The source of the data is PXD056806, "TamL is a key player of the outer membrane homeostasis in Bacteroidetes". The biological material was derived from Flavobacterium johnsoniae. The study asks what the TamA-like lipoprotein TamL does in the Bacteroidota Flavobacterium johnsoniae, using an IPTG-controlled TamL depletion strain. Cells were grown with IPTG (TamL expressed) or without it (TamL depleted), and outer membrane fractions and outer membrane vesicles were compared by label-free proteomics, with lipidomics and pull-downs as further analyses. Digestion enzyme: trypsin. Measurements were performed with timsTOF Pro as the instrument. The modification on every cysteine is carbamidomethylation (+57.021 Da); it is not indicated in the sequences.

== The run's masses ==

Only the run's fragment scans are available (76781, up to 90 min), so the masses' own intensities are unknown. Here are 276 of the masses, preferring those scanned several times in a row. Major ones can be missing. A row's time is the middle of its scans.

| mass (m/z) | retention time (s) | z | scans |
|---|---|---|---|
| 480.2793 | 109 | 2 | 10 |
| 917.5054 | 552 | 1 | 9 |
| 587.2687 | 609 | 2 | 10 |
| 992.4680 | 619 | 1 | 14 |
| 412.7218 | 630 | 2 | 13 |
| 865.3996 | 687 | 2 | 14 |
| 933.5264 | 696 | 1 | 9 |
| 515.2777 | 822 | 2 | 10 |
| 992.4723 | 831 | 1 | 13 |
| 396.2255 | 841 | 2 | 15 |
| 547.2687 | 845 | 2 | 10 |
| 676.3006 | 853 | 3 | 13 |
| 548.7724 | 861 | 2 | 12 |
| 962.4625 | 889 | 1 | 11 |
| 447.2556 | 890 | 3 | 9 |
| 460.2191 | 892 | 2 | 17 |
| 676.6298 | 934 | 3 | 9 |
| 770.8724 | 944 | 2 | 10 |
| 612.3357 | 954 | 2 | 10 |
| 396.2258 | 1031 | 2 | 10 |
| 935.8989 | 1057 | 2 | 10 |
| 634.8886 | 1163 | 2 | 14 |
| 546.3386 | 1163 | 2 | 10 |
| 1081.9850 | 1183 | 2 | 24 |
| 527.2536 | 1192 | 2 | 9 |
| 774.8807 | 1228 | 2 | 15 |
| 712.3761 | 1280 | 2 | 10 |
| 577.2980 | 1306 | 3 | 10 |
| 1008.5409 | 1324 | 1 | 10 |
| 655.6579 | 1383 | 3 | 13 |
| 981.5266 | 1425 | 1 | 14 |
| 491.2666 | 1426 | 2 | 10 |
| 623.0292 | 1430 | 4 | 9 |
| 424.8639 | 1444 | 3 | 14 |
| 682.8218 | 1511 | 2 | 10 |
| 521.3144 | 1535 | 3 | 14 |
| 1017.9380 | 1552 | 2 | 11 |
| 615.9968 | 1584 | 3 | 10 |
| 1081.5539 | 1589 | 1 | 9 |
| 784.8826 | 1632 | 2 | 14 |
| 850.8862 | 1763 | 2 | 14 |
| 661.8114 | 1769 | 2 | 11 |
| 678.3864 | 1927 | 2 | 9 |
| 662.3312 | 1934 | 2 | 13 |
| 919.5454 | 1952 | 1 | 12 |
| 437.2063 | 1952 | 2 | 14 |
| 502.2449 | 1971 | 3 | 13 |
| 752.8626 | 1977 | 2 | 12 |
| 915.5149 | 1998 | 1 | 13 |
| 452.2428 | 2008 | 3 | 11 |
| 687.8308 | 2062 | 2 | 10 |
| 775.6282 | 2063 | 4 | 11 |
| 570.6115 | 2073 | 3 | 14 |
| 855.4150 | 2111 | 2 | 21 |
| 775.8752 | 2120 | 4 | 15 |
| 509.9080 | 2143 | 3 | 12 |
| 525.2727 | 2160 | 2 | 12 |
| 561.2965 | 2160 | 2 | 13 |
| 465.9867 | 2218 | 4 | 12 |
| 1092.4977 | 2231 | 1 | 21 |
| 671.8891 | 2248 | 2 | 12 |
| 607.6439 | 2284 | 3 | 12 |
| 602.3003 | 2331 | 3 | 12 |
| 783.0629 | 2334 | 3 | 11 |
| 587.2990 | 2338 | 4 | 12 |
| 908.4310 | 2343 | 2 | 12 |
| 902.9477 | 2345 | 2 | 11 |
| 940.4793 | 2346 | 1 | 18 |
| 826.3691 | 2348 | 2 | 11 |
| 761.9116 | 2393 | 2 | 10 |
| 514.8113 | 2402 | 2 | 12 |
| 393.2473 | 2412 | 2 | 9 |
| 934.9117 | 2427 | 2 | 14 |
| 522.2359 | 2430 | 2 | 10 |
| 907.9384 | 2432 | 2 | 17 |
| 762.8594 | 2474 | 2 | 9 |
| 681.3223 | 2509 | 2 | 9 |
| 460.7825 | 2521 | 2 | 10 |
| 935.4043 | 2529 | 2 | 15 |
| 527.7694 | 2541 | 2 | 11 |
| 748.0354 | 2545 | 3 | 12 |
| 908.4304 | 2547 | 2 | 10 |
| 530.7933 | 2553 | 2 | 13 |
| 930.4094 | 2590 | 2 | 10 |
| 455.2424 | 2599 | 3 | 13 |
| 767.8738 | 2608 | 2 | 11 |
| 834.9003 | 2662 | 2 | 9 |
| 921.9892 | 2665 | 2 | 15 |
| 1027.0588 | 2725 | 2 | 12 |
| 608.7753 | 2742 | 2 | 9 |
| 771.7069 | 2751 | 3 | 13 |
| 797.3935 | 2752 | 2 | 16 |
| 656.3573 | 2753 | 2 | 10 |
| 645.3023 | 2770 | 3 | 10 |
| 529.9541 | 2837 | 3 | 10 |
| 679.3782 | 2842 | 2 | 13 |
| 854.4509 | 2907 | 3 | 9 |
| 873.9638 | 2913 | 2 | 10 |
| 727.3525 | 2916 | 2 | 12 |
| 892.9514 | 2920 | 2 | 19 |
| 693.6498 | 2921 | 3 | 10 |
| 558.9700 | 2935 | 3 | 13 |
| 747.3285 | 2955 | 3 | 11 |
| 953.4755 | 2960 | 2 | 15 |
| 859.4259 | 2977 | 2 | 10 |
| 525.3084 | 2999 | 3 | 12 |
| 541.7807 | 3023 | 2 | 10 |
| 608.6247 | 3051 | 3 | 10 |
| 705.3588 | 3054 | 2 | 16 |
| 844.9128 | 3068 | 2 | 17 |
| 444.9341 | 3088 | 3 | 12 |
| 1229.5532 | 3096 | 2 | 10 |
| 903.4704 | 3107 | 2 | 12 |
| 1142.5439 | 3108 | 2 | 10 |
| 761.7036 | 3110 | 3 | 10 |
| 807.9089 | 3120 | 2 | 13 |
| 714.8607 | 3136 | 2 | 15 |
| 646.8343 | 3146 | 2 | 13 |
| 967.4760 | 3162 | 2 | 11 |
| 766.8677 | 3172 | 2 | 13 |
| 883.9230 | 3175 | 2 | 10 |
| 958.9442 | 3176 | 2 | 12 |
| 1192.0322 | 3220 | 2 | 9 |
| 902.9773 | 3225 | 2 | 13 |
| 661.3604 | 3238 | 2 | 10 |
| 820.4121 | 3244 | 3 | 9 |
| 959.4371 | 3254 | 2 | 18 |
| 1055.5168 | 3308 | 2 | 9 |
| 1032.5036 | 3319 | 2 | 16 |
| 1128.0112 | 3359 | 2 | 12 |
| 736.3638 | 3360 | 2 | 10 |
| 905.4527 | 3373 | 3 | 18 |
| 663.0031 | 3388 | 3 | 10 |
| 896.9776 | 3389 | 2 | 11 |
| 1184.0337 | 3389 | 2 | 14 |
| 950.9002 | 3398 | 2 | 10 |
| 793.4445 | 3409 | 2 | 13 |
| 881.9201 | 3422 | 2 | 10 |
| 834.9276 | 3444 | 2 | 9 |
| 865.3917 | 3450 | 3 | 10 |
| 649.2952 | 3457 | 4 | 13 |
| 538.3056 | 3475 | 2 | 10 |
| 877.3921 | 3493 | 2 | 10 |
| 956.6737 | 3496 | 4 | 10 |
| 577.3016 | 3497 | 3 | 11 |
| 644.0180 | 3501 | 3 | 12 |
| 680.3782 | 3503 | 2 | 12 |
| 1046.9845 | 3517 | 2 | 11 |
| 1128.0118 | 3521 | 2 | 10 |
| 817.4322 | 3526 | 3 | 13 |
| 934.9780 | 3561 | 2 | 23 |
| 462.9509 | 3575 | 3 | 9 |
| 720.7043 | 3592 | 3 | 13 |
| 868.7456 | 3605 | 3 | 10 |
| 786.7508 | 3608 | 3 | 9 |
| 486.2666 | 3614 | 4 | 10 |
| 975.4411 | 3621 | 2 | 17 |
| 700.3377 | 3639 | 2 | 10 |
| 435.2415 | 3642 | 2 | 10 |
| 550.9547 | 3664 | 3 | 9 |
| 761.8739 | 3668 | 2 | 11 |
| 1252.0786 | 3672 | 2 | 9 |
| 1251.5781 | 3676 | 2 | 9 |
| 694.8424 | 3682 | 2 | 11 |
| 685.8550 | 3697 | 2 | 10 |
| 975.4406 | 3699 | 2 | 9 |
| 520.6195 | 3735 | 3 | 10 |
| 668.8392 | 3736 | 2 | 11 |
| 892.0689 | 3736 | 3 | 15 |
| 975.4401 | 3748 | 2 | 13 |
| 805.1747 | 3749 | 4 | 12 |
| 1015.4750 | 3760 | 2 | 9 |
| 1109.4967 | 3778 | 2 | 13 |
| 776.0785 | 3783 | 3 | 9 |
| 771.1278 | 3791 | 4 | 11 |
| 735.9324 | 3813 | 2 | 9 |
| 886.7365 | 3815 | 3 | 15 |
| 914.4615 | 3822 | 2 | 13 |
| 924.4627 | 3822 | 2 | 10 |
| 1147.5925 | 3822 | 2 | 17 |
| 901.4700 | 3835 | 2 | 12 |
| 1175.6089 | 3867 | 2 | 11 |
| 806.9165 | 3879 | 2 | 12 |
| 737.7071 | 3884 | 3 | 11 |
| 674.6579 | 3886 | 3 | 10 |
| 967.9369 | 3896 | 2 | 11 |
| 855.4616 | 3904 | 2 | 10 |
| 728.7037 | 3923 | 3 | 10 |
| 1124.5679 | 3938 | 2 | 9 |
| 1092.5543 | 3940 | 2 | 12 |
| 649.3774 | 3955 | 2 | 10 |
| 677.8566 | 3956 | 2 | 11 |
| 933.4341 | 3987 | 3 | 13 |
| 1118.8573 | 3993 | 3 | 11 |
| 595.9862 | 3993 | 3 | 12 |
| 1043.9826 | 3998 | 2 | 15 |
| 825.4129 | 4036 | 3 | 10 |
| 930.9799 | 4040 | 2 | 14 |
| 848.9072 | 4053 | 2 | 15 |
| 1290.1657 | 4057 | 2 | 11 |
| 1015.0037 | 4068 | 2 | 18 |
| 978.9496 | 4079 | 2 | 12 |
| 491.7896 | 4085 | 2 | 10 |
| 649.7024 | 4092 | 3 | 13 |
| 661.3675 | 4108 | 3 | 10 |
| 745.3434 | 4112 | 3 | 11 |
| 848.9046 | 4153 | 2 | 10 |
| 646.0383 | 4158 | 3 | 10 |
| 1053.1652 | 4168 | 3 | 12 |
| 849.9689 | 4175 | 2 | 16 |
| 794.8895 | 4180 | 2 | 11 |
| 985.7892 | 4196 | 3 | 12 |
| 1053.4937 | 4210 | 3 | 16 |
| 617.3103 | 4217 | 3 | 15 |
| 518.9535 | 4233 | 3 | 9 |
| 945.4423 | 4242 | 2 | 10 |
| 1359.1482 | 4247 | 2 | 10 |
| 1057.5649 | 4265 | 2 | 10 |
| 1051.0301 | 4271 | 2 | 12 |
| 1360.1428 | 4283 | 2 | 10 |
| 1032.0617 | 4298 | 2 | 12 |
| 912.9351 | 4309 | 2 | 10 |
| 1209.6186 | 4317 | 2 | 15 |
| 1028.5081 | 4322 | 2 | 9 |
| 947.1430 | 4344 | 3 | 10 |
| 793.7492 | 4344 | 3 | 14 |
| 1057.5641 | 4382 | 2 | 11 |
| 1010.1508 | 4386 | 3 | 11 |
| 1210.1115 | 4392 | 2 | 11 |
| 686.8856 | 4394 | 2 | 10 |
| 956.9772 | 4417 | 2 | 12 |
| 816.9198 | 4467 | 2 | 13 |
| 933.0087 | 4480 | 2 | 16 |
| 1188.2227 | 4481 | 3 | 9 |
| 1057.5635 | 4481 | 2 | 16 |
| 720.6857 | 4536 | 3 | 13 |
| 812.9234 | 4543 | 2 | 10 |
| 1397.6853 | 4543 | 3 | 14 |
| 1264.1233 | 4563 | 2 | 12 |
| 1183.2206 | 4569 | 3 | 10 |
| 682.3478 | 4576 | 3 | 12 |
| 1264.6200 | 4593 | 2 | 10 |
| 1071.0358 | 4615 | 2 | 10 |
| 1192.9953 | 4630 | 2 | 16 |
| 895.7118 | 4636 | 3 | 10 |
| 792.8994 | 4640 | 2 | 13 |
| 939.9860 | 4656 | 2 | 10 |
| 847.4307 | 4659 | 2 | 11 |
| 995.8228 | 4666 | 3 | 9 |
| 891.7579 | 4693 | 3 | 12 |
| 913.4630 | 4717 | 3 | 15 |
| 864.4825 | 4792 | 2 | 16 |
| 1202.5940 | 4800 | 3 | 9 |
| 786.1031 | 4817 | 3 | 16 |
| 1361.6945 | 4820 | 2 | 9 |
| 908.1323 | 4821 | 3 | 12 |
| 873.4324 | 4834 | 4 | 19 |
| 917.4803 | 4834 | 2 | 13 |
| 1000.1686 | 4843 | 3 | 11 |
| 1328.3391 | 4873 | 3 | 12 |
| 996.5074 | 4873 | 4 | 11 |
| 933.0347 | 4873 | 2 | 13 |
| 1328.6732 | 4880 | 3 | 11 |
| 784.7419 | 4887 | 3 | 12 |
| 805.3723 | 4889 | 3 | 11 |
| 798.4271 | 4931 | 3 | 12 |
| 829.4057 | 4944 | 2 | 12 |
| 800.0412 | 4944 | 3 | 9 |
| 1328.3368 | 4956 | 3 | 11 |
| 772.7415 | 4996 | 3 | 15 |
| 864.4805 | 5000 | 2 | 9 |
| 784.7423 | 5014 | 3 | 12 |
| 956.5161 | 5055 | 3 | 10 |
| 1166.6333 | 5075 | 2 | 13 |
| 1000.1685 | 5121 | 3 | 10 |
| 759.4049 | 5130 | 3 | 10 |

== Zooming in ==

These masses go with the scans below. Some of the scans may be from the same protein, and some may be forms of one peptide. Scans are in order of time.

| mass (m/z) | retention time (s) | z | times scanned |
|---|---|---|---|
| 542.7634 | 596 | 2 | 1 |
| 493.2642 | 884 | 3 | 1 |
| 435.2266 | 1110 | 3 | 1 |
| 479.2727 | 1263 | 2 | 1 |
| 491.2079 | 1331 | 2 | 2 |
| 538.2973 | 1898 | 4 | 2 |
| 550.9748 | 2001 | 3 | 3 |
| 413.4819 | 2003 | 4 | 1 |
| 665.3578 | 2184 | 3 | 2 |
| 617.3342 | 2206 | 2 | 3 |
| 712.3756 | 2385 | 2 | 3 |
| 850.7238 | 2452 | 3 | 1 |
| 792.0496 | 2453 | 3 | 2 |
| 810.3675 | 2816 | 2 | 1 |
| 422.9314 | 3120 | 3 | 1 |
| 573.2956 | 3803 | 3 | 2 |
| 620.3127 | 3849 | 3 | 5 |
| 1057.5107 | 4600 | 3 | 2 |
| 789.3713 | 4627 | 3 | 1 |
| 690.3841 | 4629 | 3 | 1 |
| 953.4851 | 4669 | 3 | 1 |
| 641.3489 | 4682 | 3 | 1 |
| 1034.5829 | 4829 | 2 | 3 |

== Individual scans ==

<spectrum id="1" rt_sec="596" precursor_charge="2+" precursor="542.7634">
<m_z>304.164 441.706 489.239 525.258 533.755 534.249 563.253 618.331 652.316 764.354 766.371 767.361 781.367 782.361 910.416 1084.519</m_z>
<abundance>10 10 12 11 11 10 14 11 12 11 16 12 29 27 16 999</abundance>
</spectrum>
Peptide candidates:
1) YRGQFEER: highly likely
Protein: ATPase AAA-2 domain protein (Fjoh_2583, A5FGR7)
Labelled peaks:
y(2)	304.16
precursor-H2O(2+)	533.76
precursor-NH3(2+)	534.25
y(4)-NH3	563.25
b(5)	652.32
b(6)	781.37
b(7)	910.42
precursor	1084.52

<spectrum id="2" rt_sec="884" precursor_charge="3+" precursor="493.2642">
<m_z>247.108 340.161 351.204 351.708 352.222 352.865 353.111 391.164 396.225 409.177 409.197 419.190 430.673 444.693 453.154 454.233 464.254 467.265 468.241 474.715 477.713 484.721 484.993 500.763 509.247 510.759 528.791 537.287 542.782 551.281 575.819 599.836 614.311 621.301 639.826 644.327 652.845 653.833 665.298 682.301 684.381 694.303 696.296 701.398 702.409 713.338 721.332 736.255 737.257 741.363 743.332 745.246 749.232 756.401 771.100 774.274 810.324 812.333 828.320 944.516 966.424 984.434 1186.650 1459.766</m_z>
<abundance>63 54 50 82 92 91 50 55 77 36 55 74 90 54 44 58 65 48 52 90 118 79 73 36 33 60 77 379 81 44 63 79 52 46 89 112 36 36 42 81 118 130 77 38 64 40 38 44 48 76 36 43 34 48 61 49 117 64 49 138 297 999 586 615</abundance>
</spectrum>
Peptide candidates:
1) QYIEKDGALERR: highly likely
Protein: ATPase AAA-2 domain protein (Fjoh_2583, A5FGR7)
Labelled peaks:
y(6)(2+)	351.20
b(7)-NH3(2+)	409.20
y(8)-NH3(2+)	464.25
b(9)-H2O(2+)	500.76
y(9)(2+)	537.29
b(5)-H2O	644.33
y(6)-NH3	684.38
y(6)	701.40
y(8)	944.52
y(10)	1186.65

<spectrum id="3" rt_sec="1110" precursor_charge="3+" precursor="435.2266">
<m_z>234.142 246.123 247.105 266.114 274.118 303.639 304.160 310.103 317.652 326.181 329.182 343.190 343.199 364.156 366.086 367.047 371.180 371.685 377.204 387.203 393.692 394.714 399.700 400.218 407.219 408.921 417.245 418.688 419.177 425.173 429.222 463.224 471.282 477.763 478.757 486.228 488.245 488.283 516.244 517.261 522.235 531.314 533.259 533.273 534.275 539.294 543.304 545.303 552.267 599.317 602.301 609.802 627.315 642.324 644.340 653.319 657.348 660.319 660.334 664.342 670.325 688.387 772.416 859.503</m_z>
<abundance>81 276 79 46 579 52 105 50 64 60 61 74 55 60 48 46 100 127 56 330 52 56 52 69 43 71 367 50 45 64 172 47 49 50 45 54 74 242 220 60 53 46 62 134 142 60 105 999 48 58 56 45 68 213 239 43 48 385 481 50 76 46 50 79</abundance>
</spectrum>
Peptide candidates:
1) QYIE[Dehydrated]KDGALER: more likely than not
Protein: ATPase AAA-2 domain protein (Fjoh_2583, A5FGR7), if the peptide is right
Labelled peaks:
b(2)-H2O	274.12
y(2)	304.16
b(6)-H2O(2+)	371.18
b(3)-H2O	387.20
y(7)(2+)	394.71
y(3)-NH3	400.22
y(3)	417.25
precursor-H2O(3+)	429.22
y(4)	488.28
b(4)	516.24
y(5)	545.30
b(5)-NH3	627.32
y(6)-H2O	642.32
b(5)	644.34
y(6)	660.33

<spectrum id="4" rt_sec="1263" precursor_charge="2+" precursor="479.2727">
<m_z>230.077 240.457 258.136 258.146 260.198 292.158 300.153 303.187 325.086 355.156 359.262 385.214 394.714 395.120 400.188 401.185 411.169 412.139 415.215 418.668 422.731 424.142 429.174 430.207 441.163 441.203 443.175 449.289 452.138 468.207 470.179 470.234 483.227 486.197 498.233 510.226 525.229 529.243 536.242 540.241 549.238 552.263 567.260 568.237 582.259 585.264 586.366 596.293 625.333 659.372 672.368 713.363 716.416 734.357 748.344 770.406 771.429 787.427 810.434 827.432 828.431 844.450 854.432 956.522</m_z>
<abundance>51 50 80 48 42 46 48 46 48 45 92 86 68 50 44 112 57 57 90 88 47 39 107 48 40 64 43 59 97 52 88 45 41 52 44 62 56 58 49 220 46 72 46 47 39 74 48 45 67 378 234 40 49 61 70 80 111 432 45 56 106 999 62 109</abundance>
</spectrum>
Peptide candidates:
1) IGQNDAVLK: almost certain
Protein: ATPase AAA-2 domain protein (Fjoh_2583, A5FGR7)
Labelled peaks:
y(2)	260.20
y(3)	359.26
y(7)-H2O(2+)	385.21
y(8)(2+)	422.73
internal QNDA	429.17
b(5)-H2O	510.23
b(6)-NH3	582.26
y(6)	659.37
y(7)-NH3	770.41
y(7)	787.43
y(8)-NH3	827.43
y(8)	844.45

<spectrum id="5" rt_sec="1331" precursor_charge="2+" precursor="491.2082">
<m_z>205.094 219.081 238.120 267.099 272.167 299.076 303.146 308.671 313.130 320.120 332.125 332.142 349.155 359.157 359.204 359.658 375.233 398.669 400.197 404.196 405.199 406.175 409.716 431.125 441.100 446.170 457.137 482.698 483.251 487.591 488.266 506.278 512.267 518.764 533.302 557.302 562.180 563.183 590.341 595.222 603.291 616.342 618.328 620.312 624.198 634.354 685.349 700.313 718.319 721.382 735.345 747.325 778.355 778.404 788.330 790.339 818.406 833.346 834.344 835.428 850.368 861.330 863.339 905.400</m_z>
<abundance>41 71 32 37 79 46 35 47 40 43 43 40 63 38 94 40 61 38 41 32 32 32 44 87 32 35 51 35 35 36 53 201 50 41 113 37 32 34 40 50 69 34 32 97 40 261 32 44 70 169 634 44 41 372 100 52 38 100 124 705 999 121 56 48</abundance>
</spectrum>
Peptide candidates:
1) MDDNFSPR: almost certain
Protein: ATPase AAA-2 domain protein (Fjoh_2583, A5FGR7)
Labelled peaks:
a(2)	219.08
y(2)	272.17
y(3)	359.20
y(6)-NH3(2+)	359.66
precursor-NH3(2+)	482.70
y(4)-H2O	488.27
y(4)	506.28
y(5)-NH3	603.29
y(5)	620.31
y(6)-NH3	718.32
y(6)	735.35
y(7)-NH3	833.35
y(7)	850.37

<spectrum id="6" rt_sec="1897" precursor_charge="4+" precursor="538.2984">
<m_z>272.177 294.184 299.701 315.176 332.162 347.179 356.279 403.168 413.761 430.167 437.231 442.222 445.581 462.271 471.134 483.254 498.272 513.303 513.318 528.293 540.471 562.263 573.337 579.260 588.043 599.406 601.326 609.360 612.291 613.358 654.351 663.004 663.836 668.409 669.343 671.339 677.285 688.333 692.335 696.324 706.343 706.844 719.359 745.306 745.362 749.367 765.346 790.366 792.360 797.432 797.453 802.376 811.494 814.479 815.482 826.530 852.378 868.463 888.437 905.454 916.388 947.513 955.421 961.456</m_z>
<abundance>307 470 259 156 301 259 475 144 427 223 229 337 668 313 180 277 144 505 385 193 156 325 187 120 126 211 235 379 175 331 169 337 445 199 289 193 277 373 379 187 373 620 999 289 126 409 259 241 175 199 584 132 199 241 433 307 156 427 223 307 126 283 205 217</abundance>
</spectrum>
Peptide candidates:
1) RKVEILSPANHSVEVNTEK: highly likely
Protein: ATPase AAA-2 domain protein (Fjoh_2583, A5FGR7)
Labelled peaks:
a(3)	356.28
b(7)(2+)	413.76
y(12)(3+)	442.22
b(4)	513.32
b(5)-NH3	609.36
y(13)(2+)	706.34
y(13)(2+) M+1	706.84
y(6)	719.36
b(7)	826.53
y(8)-NH3	888.44
y(8)	905.45

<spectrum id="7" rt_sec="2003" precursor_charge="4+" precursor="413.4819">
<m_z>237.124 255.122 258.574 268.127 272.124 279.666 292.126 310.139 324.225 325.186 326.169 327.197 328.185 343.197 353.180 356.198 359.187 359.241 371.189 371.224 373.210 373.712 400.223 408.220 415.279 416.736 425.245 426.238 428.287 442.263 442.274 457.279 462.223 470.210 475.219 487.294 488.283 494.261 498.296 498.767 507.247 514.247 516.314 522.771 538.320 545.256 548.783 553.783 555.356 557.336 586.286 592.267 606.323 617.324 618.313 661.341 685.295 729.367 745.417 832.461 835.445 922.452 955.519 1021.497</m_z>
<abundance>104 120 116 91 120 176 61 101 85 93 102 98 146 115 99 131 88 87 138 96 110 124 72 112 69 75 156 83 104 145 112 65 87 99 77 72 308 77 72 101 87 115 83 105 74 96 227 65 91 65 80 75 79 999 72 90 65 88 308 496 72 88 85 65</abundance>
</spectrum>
Peptide candidates:
1) VKDVITYSKEEALR: almost certain
Protein: ATPase AAA-2 domain protein (Fjoh_2583, A5FGR7)
Labelled peaks:
b(3)-H2O	325.19
b(3)-NH3	326.17
internal DVI	328.19
b(3)	343.20
y(3)	359.24
y(6)(2+)	373.21
y(7)-NH3(2+)	408.22
y(7)(2+)	416.74
b(4)-NH3	425.25
b(4)	442.26
y(4)	488.28
b(5)-NH3	538.32
y(9)(2+)	548.78
b(5)	555.36
y(5)	617.32
y(6)	745.42
y(7)	832.46

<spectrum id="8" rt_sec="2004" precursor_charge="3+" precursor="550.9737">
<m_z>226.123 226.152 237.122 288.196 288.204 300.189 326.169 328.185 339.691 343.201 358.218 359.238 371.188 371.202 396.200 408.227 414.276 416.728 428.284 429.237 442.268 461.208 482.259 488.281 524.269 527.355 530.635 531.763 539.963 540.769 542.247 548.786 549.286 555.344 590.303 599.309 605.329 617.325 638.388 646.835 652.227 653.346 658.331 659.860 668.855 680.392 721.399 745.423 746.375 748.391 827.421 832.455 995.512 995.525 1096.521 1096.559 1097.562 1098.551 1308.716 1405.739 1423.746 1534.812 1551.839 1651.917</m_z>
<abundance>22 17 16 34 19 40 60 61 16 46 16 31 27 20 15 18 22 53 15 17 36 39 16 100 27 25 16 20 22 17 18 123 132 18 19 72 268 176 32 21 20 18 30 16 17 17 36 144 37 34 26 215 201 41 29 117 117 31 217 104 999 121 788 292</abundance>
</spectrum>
Same neutral mass as scan 7, in a different charge state and at about the same time. The peaks in common include scan 7's b(5), y(3), y(4), y(5), y(6), y(7), y(7)(2+) and y(9)(2+).
Peptide candidates:
1) VKDVITYSKEEALR: almost certain
Protein: ATPase AAA-2 domain protein (Fjoh_2583, A5FGR7)
Labelled peaks:
y(2)	288.20
b(3)-NH3	326.17
internal DVI	328.19
b(3)	343.20
y(3)	359.24
y(7)(2+)	416.73
internal DVIT	429.24
b(4)	442.27
y(4)	488.28
a(5)	527.36
y(9)(2+)	548.79
y(9)(2+) M+1	549.29
b(5)	555.34
y(5)-H2O	599.31
y(10)(2+)	605.33
y(5)	617.33
b(6)-H2O	638.39
b(11)(2+)	646.84
y(6)	745.42
y(7)	832.46
y(8)	995.51
y(9)	1096.56
y(9) M+1	1097.56
y(11)	1308.72
y(12)-H2O	1405.74
y(12)	1423.75
y(13)-NH3	1534.81
y(13)	1551.84

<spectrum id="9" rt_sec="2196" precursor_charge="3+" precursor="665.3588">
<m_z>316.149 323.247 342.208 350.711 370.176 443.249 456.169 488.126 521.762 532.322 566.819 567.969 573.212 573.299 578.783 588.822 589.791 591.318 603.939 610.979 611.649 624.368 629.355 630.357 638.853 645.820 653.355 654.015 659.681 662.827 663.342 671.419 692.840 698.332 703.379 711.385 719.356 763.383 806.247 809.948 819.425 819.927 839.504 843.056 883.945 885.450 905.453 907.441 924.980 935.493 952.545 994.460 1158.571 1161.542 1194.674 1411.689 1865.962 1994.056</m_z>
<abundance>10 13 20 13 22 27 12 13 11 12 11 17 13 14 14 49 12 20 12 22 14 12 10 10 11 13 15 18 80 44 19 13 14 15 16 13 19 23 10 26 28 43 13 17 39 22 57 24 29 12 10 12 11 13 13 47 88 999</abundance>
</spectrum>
Peptide candidates:
1) KVEILSPANHSVEVNTEK: almost certain
Protein: ATPase AAA-2 domain protein (Fjoh_2583, A5FGR7)
Labelled peaks:
internal SVE	316.15
internal EILS	443.25
y(9)(2+)	521.76
y(10)(2+)	578.78
b(11)(2+)	588.82
b(12)-H2O(2+)	629.36
precursor-NH3(3+)	659.68
y(12)(2+)	662.83
y(6)	719.36
y(15)(2+)	819.43
y(15)(2+) M+1	819.93
y(16)(2+)	883.95
y(8)	905.45
b(9)	952.55
y(13)	1411.69
y(17)	1865.96
precursor	1994.06

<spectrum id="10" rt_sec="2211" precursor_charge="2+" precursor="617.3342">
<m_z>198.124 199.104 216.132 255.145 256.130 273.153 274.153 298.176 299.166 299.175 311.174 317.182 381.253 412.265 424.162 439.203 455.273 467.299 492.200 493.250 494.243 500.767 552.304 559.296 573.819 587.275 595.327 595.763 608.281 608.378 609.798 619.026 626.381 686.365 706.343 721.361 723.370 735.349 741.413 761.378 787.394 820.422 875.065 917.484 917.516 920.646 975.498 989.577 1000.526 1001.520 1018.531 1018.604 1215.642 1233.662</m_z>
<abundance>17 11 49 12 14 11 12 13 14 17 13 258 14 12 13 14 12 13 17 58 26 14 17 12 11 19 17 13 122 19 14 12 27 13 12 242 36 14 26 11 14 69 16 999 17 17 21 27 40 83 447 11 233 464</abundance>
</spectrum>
Peptide candidates:
1) SKTPVLDNFGR: almost certain
Protein: ATPase AAA-2 domain protein (Fjoh_2583, A5FGR7)
Labelled peaks:
b(2)-H2O	198.12
b(2)-NH3	199.10
b(2)	216.13
internal TPV	298.18
b(3)-H2O	299.18
b(3)	317.18
y(4)	493.25
y(9)-H2O(2+)	500.77
y(10)(2+)	573.82
y(5)	608.28
b(6)-H2O	608.38
b(6)	626.38
y(6)	721.36
b(7)	741.41
y(7)	820.42
y(8)	917.48
y(9)-H2O	1000.53
y(9)-NH3	1001.52
y(9)	1018.53
precursor	1233.66

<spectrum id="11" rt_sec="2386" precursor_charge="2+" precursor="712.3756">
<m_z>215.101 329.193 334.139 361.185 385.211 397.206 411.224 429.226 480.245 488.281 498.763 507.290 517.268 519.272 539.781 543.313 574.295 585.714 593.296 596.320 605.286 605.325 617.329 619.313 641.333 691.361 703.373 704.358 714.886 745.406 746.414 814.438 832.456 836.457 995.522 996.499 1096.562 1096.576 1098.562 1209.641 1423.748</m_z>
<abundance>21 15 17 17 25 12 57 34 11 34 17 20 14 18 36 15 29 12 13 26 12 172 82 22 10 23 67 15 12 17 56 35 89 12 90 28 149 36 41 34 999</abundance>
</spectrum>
Compared with scan 7, the neutral mass is about 227.16 Da lighter. The peaks in common include that scan's y(4), y(5), y(6) and y(7). Moved by the same mass: scan 7's b(4) to 215.10 (b(2) here).
Peptide candidates:
1) DVITYSKEEALR: almost certain
Protein: ATPase AAA-2 domain protein (Fjoh_2583, A5FGR7)
Labelled peaks:
b(2)	215.10
b(4)-H2O	411.22
internal TYSK	480.25
y(4)	488.28
y(9)-H2O(2+)	539.78
b(5)-H2O	574.30
y(10)-H2O(2+)	596.32
y(10)(2+)	605.33
y(5)	617.33
precursor-H2O(2+)	703.37
y(6)	745.41
y(7)-H2O	814.44
y(7)	832.46
y(8)	995.52
y(9)	1096.56
y(10)	1209.64

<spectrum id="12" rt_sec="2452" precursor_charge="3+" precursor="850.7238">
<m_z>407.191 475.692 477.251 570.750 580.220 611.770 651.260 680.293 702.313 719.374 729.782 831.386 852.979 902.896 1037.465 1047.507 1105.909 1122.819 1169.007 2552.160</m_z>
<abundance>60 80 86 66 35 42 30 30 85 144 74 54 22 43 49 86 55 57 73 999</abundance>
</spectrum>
Peptide candidates:
1) DKYEDHHNVTYTQEAIEACVK: highly likely
Protein: ATPase AAA-2 domain protein (Fjoh_2583, A5FGR7)
Labelled peaks:
b(3)	407.19
y(4)	477.25
b(10)-NH3(2+)	611.77
b(5)	651.26
y(6)	719.37
b(17)(2+)	1037.47
y(9)	1047.51

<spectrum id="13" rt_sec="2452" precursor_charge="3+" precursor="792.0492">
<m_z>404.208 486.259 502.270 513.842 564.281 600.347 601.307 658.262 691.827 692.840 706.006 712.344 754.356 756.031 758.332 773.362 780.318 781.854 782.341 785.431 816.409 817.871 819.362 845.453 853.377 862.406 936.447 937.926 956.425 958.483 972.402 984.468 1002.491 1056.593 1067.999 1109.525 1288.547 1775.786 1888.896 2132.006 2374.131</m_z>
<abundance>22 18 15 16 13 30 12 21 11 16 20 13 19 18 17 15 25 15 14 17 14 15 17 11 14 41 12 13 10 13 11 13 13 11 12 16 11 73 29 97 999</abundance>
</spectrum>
Peptide candidates:
1) IEKDLAAAQEQWEEDSKNNR: highly likely
Protein: ATPase AAA-2 domain protein (Fjoh_2583, A5FGR7)
Labelled peaks:
b(4)	486.26
y(5)-NH3	601.31
y(19)(3+)	754.36
y(12)(2+)	781.85
y(7)	862.41
y(16)-NH3(2+)	936.45
y(10)-NH3	1288.55
y(15)	1775.79
y(16)	1888.90
y(18)	2132.01
precursor	2374.13

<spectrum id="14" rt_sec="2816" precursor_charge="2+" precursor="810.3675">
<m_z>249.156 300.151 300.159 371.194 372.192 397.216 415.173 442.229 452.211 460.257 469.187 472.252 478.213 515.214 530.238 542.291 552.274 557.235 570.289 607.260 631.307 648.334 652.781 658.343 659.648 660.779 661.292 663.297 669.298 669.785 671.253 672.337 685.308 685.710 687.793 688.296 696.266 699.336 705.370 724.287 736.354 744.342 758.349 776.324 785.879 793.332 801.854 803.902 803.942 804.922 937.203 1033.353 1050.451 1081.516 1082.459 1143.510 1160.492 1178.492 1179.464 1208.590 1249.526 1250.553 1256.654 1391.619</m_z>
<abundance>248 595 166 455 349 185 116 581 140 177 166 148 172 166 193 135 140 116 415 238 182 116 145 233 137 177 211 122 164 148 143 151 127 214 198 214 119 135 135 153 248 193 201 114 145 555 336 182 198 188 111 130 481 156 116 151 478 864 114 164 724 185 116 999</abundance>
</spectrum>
Peptide candidates:
1) DLAAAQEQWEEDSK: almost certain
Protein: ATPase AAA-2 domain protein (Fjoh_2583, A5FGR7)
Labelled peaks:
b(3)	300.16
b(4)	371.19
b(5)	442.23
y(4)	478.21
a(6)	542.29
b(6)-H2O	552.27
b(6)	570.29
y(5)	607.26
y(11)(2+)	660.78
y(12)-NH3(2+)	687.79
y(12)-NH3(2+) M+1	688.30
b(7)	699.34
y(13)-NH3(2+)	744.34
y(6)-NH3	776.32
y(6)	793.33
precursor-NH3(2+)	801.85
y(8)	1050.45
y(9)-H2O	1160.49
y(9)	1178.49
y(10)	1249.53
y(12)	1391.62

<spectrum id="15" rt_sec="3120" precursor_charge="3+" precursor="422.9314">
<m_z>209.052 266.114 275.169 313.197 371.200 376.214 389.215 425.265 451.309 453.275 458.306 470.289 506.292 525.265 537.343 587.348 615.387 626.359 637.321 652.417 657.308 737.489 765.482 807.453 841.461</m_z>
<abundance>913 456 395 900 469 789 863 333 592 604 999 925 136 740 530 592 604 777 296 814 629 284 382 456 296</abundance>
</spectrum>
Peptide candidates:
1) LAKLPELIQNK: highly likely
Protein: ATPase AAA-2 domain protein (Fjoh_2583, A5FGR7)
Labelled peaks:
y(3)	389.22
y(5)	615.39
a(7)	737.49
b(7)	765.48

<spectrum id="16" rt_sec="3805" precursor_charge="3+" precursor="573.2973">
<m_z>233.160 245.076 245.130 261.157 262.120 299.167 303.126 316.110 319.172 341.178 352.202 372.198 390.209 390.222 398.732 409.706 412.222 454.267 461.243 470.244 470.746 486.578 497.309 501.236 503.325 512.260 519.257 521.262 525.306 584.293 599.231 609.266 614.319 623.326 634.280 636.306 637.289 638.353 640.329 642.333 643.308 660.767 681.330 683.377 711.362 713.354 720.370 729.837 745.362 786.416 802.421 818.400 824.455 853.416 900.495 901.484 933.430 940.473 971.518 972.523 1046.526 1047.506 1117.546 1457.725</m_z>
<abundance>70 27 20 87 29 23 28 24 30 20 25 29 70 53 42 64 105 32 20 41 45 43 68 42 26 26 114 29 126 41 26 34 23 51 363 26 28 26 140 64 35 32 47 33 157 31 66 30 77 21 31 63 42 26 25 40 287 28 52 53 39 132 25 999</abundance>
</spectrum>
Peptide candidates:
1) FLPDKAIDALDEAGSR: almost certain
Protein: ATPase AAA-2 domain protein (Fjoh_2583, A5FGR7)
Labelled peaks:
internal DE	245.08
b(2)	261.16
y(3)	319.17
y(4)-H2O	372.20
y(4)	390.21
y(8)(2+)	409.71
internal PDKA	412.22
internal LPDK	454.27
y(14)(3+)	486.58
y(5)-H2O	501.24
y(5)	519.26
internal PDKAI	525.31
y(12)-H2O(2+)	614.32
y(12)(2+)	623.33
y(6)	634.28
internal PDKAID	640.33
y(8)	818.40
b(8)	900.50
y(9)	933.43
b(9)	971.52
b(9) M+1	972.52
y(10)	1046.53
y(11)	1117.55
y(14)	1457.73

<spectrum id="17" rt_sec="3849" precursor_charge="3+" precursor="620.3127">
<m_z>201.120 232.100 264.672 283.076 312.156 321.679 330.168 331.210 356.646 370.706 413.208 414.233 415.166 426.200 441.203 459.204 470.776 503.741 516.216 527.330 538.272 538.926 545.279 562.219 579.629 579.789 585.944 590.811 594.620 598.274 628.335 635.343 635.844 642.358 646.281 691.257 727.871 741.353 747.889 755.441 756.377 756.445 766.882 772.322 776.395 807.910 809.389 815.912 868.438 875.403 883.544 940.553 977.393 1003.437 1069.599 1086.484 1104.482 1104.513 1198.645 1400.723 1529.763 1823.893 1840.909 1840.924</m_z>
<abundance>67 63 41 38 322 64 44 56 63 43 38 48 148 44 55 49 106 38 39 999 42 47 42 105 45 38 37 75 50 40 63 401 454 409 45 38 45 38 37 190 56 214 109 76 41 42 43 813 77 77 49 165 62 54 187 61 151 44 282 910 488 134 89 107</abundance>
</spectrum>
Peptide candidates:
1) DLTEMAEEGKLDPVVGR: almost certain
Protein: ATPase AAA-2 domain protein (Fjoh_2583, A5FGR7)
Labelled peaks:
a(2)	201.12
b(3)-H2O	312.16
y(6)(2+)	321.68
b(3)	330.17
y(3)	331.21
internal GKLD	414.23
b(4)-H2O	441.20
b(4)	459.20
y(9)(2+)	470.78
y(5)	527.33
y(11)-H2O(2+)	590.81
y(12)(2+)	635.34
y(12)(2+) M+1	635.84
y(6)	642.36
y(7)	755.44
y(14)-H2O(2+)	756.38
b(7)-H2O	772.32
y(15)(2+)	815.91
y(8)	883.54
y(9)	940.55
y(10)	1069.60
b(10)-H2O	1086.48
b(10)	1104.48
y(11)	1198.65
y(13)	1400.72
y(14)	1529.76

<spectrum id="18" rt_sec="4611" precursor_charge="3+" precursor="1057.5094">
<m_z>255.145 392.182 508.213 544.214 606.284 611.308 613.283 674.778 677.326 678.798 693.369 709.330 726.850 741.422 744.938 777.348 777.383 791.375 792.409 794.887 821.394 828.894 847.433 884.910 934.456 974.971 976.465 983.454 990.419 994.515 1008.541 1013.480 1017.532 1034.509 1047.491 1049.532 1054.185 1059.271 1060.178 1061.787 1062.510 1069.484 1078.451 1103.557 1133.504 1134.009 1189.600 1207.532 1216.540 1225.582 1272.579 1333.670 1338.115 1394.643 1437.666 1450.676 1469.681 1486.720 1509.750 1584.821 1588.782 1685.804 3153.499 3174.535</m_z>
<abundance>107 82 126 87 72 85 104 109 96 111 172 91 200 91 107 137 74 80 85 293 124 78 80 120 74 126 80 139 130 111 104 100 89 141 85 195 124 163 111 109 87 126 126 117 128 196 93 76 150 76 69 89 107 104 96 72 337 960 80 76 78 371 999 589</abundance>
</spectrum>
Peptide candidates:
1) IDYDVAKEQYLNMTPNEEEFLENLPR: highly likely
Protein: ATPase AAA-2 domain protein (Fjoh_2583, A5FGR7)
Labelled peaks:
y(2)-NH3	255.15
b(3)	392.18
b(5)	606.28
y(5)-NH3	611.31
b(10)(2+)	613.28
b(6)	677.33
b(12)(2+)	726.85
y(6)	741.42
b(8)	934.46
y(8)	1017.53
b(9)	1062.51
b(19)-NH3(2+)	1133.50
b(19)-NH3(2+) M+1	1134.01
b(10)	1225.58
y(12)-NH3	1469.68
y(12)	1486.72

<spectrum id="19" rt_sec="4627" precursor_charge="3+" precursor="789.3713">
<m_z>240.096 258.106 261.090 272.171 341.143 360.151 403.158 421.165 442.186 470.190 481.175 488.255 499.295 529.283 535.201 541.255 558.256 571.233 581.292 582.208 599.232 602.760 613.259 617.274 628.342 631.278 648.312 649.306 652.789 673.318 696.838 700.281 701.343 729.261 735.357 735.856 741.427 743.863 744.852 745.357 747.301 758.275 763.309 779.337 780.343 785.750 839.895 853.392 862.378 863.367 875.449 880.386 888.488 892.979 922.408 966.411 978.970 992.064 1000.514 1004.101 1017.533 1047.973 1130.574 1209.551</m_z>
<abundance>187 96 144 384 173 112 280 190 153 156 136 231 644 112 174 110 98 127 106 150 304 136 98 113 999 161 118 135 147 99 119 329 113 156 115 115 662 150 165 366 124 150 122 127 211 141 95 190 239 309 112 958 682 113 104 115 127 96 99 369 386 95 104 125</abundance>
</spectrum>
Relative to scan 18, the neutral mass is about 804.41 Da lighter. Shared peaks include scan 18's y(6) and y(8). Moved by the same mass: scan 18's b(10) to 421.17 (b(3) here).
Peptide candidates:
1) EQYLNMTPNEEEFLENLPR: almost certain
Protein: ATPase AAA-2 domain protein (Fjoh_2583, A5FGR7)
Labelled peaks:
b(2)-H2O	240.10
b(2)	258.11
y(2)	272.17
internal PNE	341.14
b(3)-H2O	403.16
b(3)	421.17
internal PNEE	470.19
y(4)	499.30
internal EEEF	535.20
internal PNEEE	599.23
y(5)	628.34
b(5)-NH3	631.28
y(12)-NH3(2+)	735.36
y(12)-NH3(2+) M+1	735.86
y(6)	741.43
y(12)(2+)	743.86
b(6)	779.34
b(7)-H2O	862.38
b(7)-NH3	863.37
b(7)	880.39
y(7)	888.49
y(8)-NH3	1000.51
y(8)	1017.53

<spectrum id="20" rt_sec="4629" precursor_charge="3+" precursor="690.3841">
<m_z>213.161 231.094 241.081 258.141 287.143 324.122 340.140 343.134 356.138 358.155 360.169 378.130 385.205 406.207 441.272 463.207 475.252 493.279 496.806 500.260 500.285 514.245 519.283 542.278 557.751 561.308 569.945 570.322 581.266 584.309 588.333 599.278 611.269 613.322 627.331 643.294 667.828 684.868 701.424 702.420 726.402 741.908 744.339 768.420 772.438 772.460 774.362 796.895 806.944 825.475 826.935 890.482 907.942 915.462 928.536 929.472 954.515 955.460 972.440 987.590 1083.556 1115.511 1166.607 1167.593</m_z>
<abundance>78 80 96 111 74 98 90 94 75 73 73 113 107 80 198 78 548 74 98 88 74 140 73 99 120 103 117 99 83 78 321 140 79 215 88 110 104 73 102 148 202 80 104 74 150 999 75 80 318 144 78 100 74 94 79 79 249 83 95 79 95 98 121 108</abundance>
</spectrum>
Peptide candidates:
1) VIVEPTSVEETIAILN[Deamidated]NVK: about even
2) VIVEPTSVEETIAILNN[Deamidated]VK: less likely
These differ only in where the modification sits.
Protein: ATPase AAA-2 domain protein (Fjoh_2583, A5FGR7), if the peptide is right
Labelled peaks (first sequence):
b(2)	213.16
b(4)	441.27
y(4)	475.25
y(5)	588.33
internal PTSVEE	643.29
y(6)	701.42
b(7)	726.40
y(7)	772.46
b(8)	825.48
b(9)	954.52
b(10)	1083.56
b(11)-H2O	1166.61

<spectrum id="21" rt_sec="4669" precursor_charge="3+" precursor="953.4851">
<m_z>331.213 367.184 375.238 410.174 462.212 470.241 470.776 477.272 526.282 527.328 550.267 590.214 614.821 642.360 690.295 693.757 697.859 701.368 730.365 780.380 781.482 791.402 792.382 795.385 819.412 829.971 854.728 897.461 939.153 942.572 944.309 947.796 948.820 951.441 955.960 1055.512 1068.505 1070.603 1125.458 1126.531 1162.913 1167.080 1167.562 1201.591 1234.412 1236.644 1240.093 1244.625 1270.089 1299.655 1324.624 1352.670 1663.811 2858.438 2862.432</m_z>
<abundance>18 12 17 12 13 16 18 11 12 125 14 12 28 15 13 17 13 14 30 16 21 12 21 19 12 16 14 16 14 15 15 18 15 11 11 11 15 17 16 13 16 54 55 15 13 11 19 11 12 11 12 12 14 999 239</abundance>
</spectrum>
Against scan 17, the neutral mass is about 999.52 Da heavier. The peaks in common include scan 17's y(3), y(5), y(6) and y(9)(2+).
Peptide candidates:
1) TPVLDNFGRDLTEMAEEGKLDPVVGR: highly likely
Protein: ATPase AAA-2 domain protein (Fjoh_2583, A5FGR7)
Labelled peaks:
y(3)	331.21
y(9)(2+)	470.78
b(5)	526.28
y(5)	527.33
b(11)(2+)	614.82
y(6)	642.36
b(14)(2+)	795.39
precursor-NH3(3+)	947.80
b(17)-NH3(2+)	951.44
y(21)(2+)	1167.08
precursor	2858.44

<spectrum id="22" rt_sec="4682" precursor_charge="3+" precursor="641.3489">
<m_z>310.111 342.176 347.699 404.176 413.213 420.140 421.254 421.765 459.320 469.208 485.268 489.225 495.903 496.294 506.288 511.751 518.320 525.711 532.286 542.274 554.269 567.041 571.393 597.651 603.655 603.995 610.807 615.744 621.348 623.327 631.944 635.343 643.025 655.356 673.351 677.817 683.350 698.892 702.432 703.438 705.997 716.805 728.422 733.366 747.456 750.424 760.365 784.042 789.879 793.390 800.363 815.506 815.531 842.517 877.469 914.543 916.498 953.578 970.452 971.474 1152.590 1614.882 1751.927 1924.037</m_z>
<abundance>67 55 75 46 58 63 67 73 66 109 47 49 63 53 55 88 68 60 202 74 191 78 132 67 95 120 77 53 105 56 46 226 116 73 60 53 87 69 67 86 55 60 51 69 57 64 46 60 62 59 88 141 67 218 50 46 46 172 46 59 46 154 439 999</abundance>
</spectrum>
Peptide candidates:
1) LGHDFIGTEHLMLGILR: almost certain
Protein: ATPase AAA-2 domain protein (Fjoh_2583, A5FGR7)
Labelled peaks:
b(6)(2+)	342.18
b(10)(2+)	554.27
y(5)	571.39
y(16)(3+)	603.66
y(16)(3+) M+1	604.00
b(11)(2+)	610.81
precursor-H2O(3+)	635.34
a(6)	655.36
b(6)	683.35
y(6)	702.43
y(13)(2+)	750.42
y(7)	815.51
b(9)	970.45
y(14)	1614.88
y(15)	1751.93

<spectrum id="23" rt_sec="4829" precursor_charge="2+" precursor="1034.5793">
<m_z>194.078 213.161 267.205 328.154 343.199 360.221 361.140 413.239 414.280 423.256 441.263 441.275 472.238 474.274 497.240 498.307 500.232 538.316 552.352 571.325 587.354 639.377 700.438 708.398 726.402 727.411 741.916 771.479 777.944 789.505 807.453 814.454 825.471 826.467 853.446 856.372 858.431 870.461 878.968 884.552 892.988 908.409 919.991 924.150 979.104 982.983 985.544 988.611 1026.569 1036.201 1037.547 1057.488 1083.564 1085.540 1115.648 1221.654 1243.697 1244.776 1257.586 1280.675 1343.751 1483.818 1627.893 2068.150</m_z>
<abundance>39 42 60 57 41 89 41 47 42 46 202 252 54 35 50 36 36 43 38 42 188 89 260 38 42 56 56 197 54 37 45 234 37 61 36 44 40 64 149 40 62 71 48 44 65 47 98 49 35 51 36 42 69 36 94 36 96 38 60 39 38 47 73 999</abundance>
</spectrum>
Peptide candidates:
1) VIVEPTSVEETIAILNNVK: almost certain
Protein: ATPase AAA-2 domain protein (Fjoh_2583, A5FGR7)
Labelled peaks:
b(2)	213.16
internal EPT	328.15
y(3)-NH3	343.20
y(3)	360.22
b(4)-H2O	423.26
b(4)	441.28
y(4)	474.27
b(5)	538.32
y(5)	587.35
b(6)	639.38
y(6)	700.44
b(7)-H2O	708.40
b(7)	726.40
y(7)	771.48
b(8)-H2O	807.45
y(15)(2+)	814.45
b(8)	825.47
y(16)-NH3(2+)	870.46
y(16)(2+)	878.97
y(8)	884.55
y(17)-NH3(2+)	919.99
b(10)	1083.56
y(11)	1243.70
y(15)	1627.89

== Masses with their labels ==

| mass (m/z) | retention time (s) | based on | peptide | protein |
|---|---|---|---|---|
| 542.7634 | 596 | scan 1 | YRGQFEER | ATPase AAA-2 domain protein (A5FGR7) |
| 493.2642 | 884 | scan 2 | QYIEKDGALERR | ATPase AAA-2 domain protein (A5FGR7) |
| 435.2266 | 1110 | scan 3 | QYIE[Dehydrated]KDGALER (uncertain) | ATPase AAA-2 domain protein (A5FGR7), if the peptide is right |
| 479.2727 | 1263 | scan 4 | IGQNDAVLK | ATPase AAA-2 domain protein (A5FGR7) |
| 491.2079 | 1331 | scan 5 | MDDNFSPR | ATPase AAA-2 domain protein (A5FGR7) |
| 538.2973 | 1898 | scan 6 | RKVEILSPANHSVEVNTEK | ATPase AAA-2 domain protein (A5FGR7) |
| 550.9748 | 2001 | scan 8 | VKDVITYSKEEALR | ATPase AAA-2 domain protein (A5FGR7) |
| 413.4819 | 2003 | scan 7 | VKDVITYSKEEALR | ATPase AAA-2 domain protein (A5FGR7) |
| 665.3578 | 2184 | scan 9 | KVEILSPANHSVEVNTEK | ATPase AAA-2 domain protein (A5FGR7) |
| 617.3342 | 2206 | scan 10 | SKTPVLDNFGR | ATPase AAA-2 domain protein (A5FGR7) |
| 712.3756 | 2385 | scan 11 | DVITYSKEEALR | ATPase AAA-2 domain protein (A5FGR7) |
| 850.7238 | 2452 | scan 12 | DKYEDHHNVTYTQEAIEACVK | ATPase AAA-2 domain protein (A5FGR7) |
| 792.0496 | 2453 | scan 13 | IEKDLAAAQEQWEEDSKNNR | ATPase AAA-2 domain protein (A5FGR7) |
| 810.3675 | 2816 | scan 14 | DLAAAQEQWEEDSK | ATPase AAA-2 domain protein (A5FGR7) |
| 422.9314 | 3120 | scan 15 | LAKLPELIQNK | ATPase AAA-2 domain protein (A5FGR7) |
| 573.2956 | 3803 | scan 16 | FLPDKAIDALDEAGSR | ATPase AAA-2 domain protein (A5FGR7) |
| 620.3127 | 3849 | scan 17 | DLTEMAEEGKLDPVVGR | ATPase AAA-2 domain protein (A5FGR7) |
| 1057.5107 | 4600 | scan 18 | IDYDVAKEQYLNMTPNEEEFLENLPR | ATPase AAA-2 domain protein (A5FGR7) |
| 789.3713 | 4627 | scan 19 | EQYLNMTPNEEEFLENLPR | ATPase AAA-2 domain protein (A5FGR7) |
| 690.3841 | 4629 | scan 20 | VIVEPTSVEETIAILN[Deamidated]NVK (only a guess) | ATPase AAA-2 domain protein (A5FGR7), if the peptide is right |
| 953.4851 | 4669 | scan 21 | TPVLDNFGRDLTEMAEEGKLDPVVGR | ATPase AAA-2 domain protein (A5FGR7) |
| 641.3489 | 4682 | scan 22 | LGHDFIGTEHLMLGILR | ATPase AAA-2 domain protein (A5FGR7) |
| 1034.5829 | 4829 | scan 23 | VIVEPTSVEETIAILNNVK | ATPase AAA-2 domain protein (A5FGR7) |

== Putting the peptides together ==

- Scans 1, 2, 4, 5, 6, 7, 8, 9, 10, 11, 12, 13, 14, 15, 16, 17, 18, 19, 21, 22 and 23: 20 peptides of ATPase AAA-2 domain protein (Fjoh_2583, A5FGR7). These scans cover residues 1-39, 61-79, 133-158, 188-215, 283-290, 352-363, 367-406, 416-431, 479-498, 529-539 and 541-549 of its 848 residues. Scans 3 and 20 may belong here too.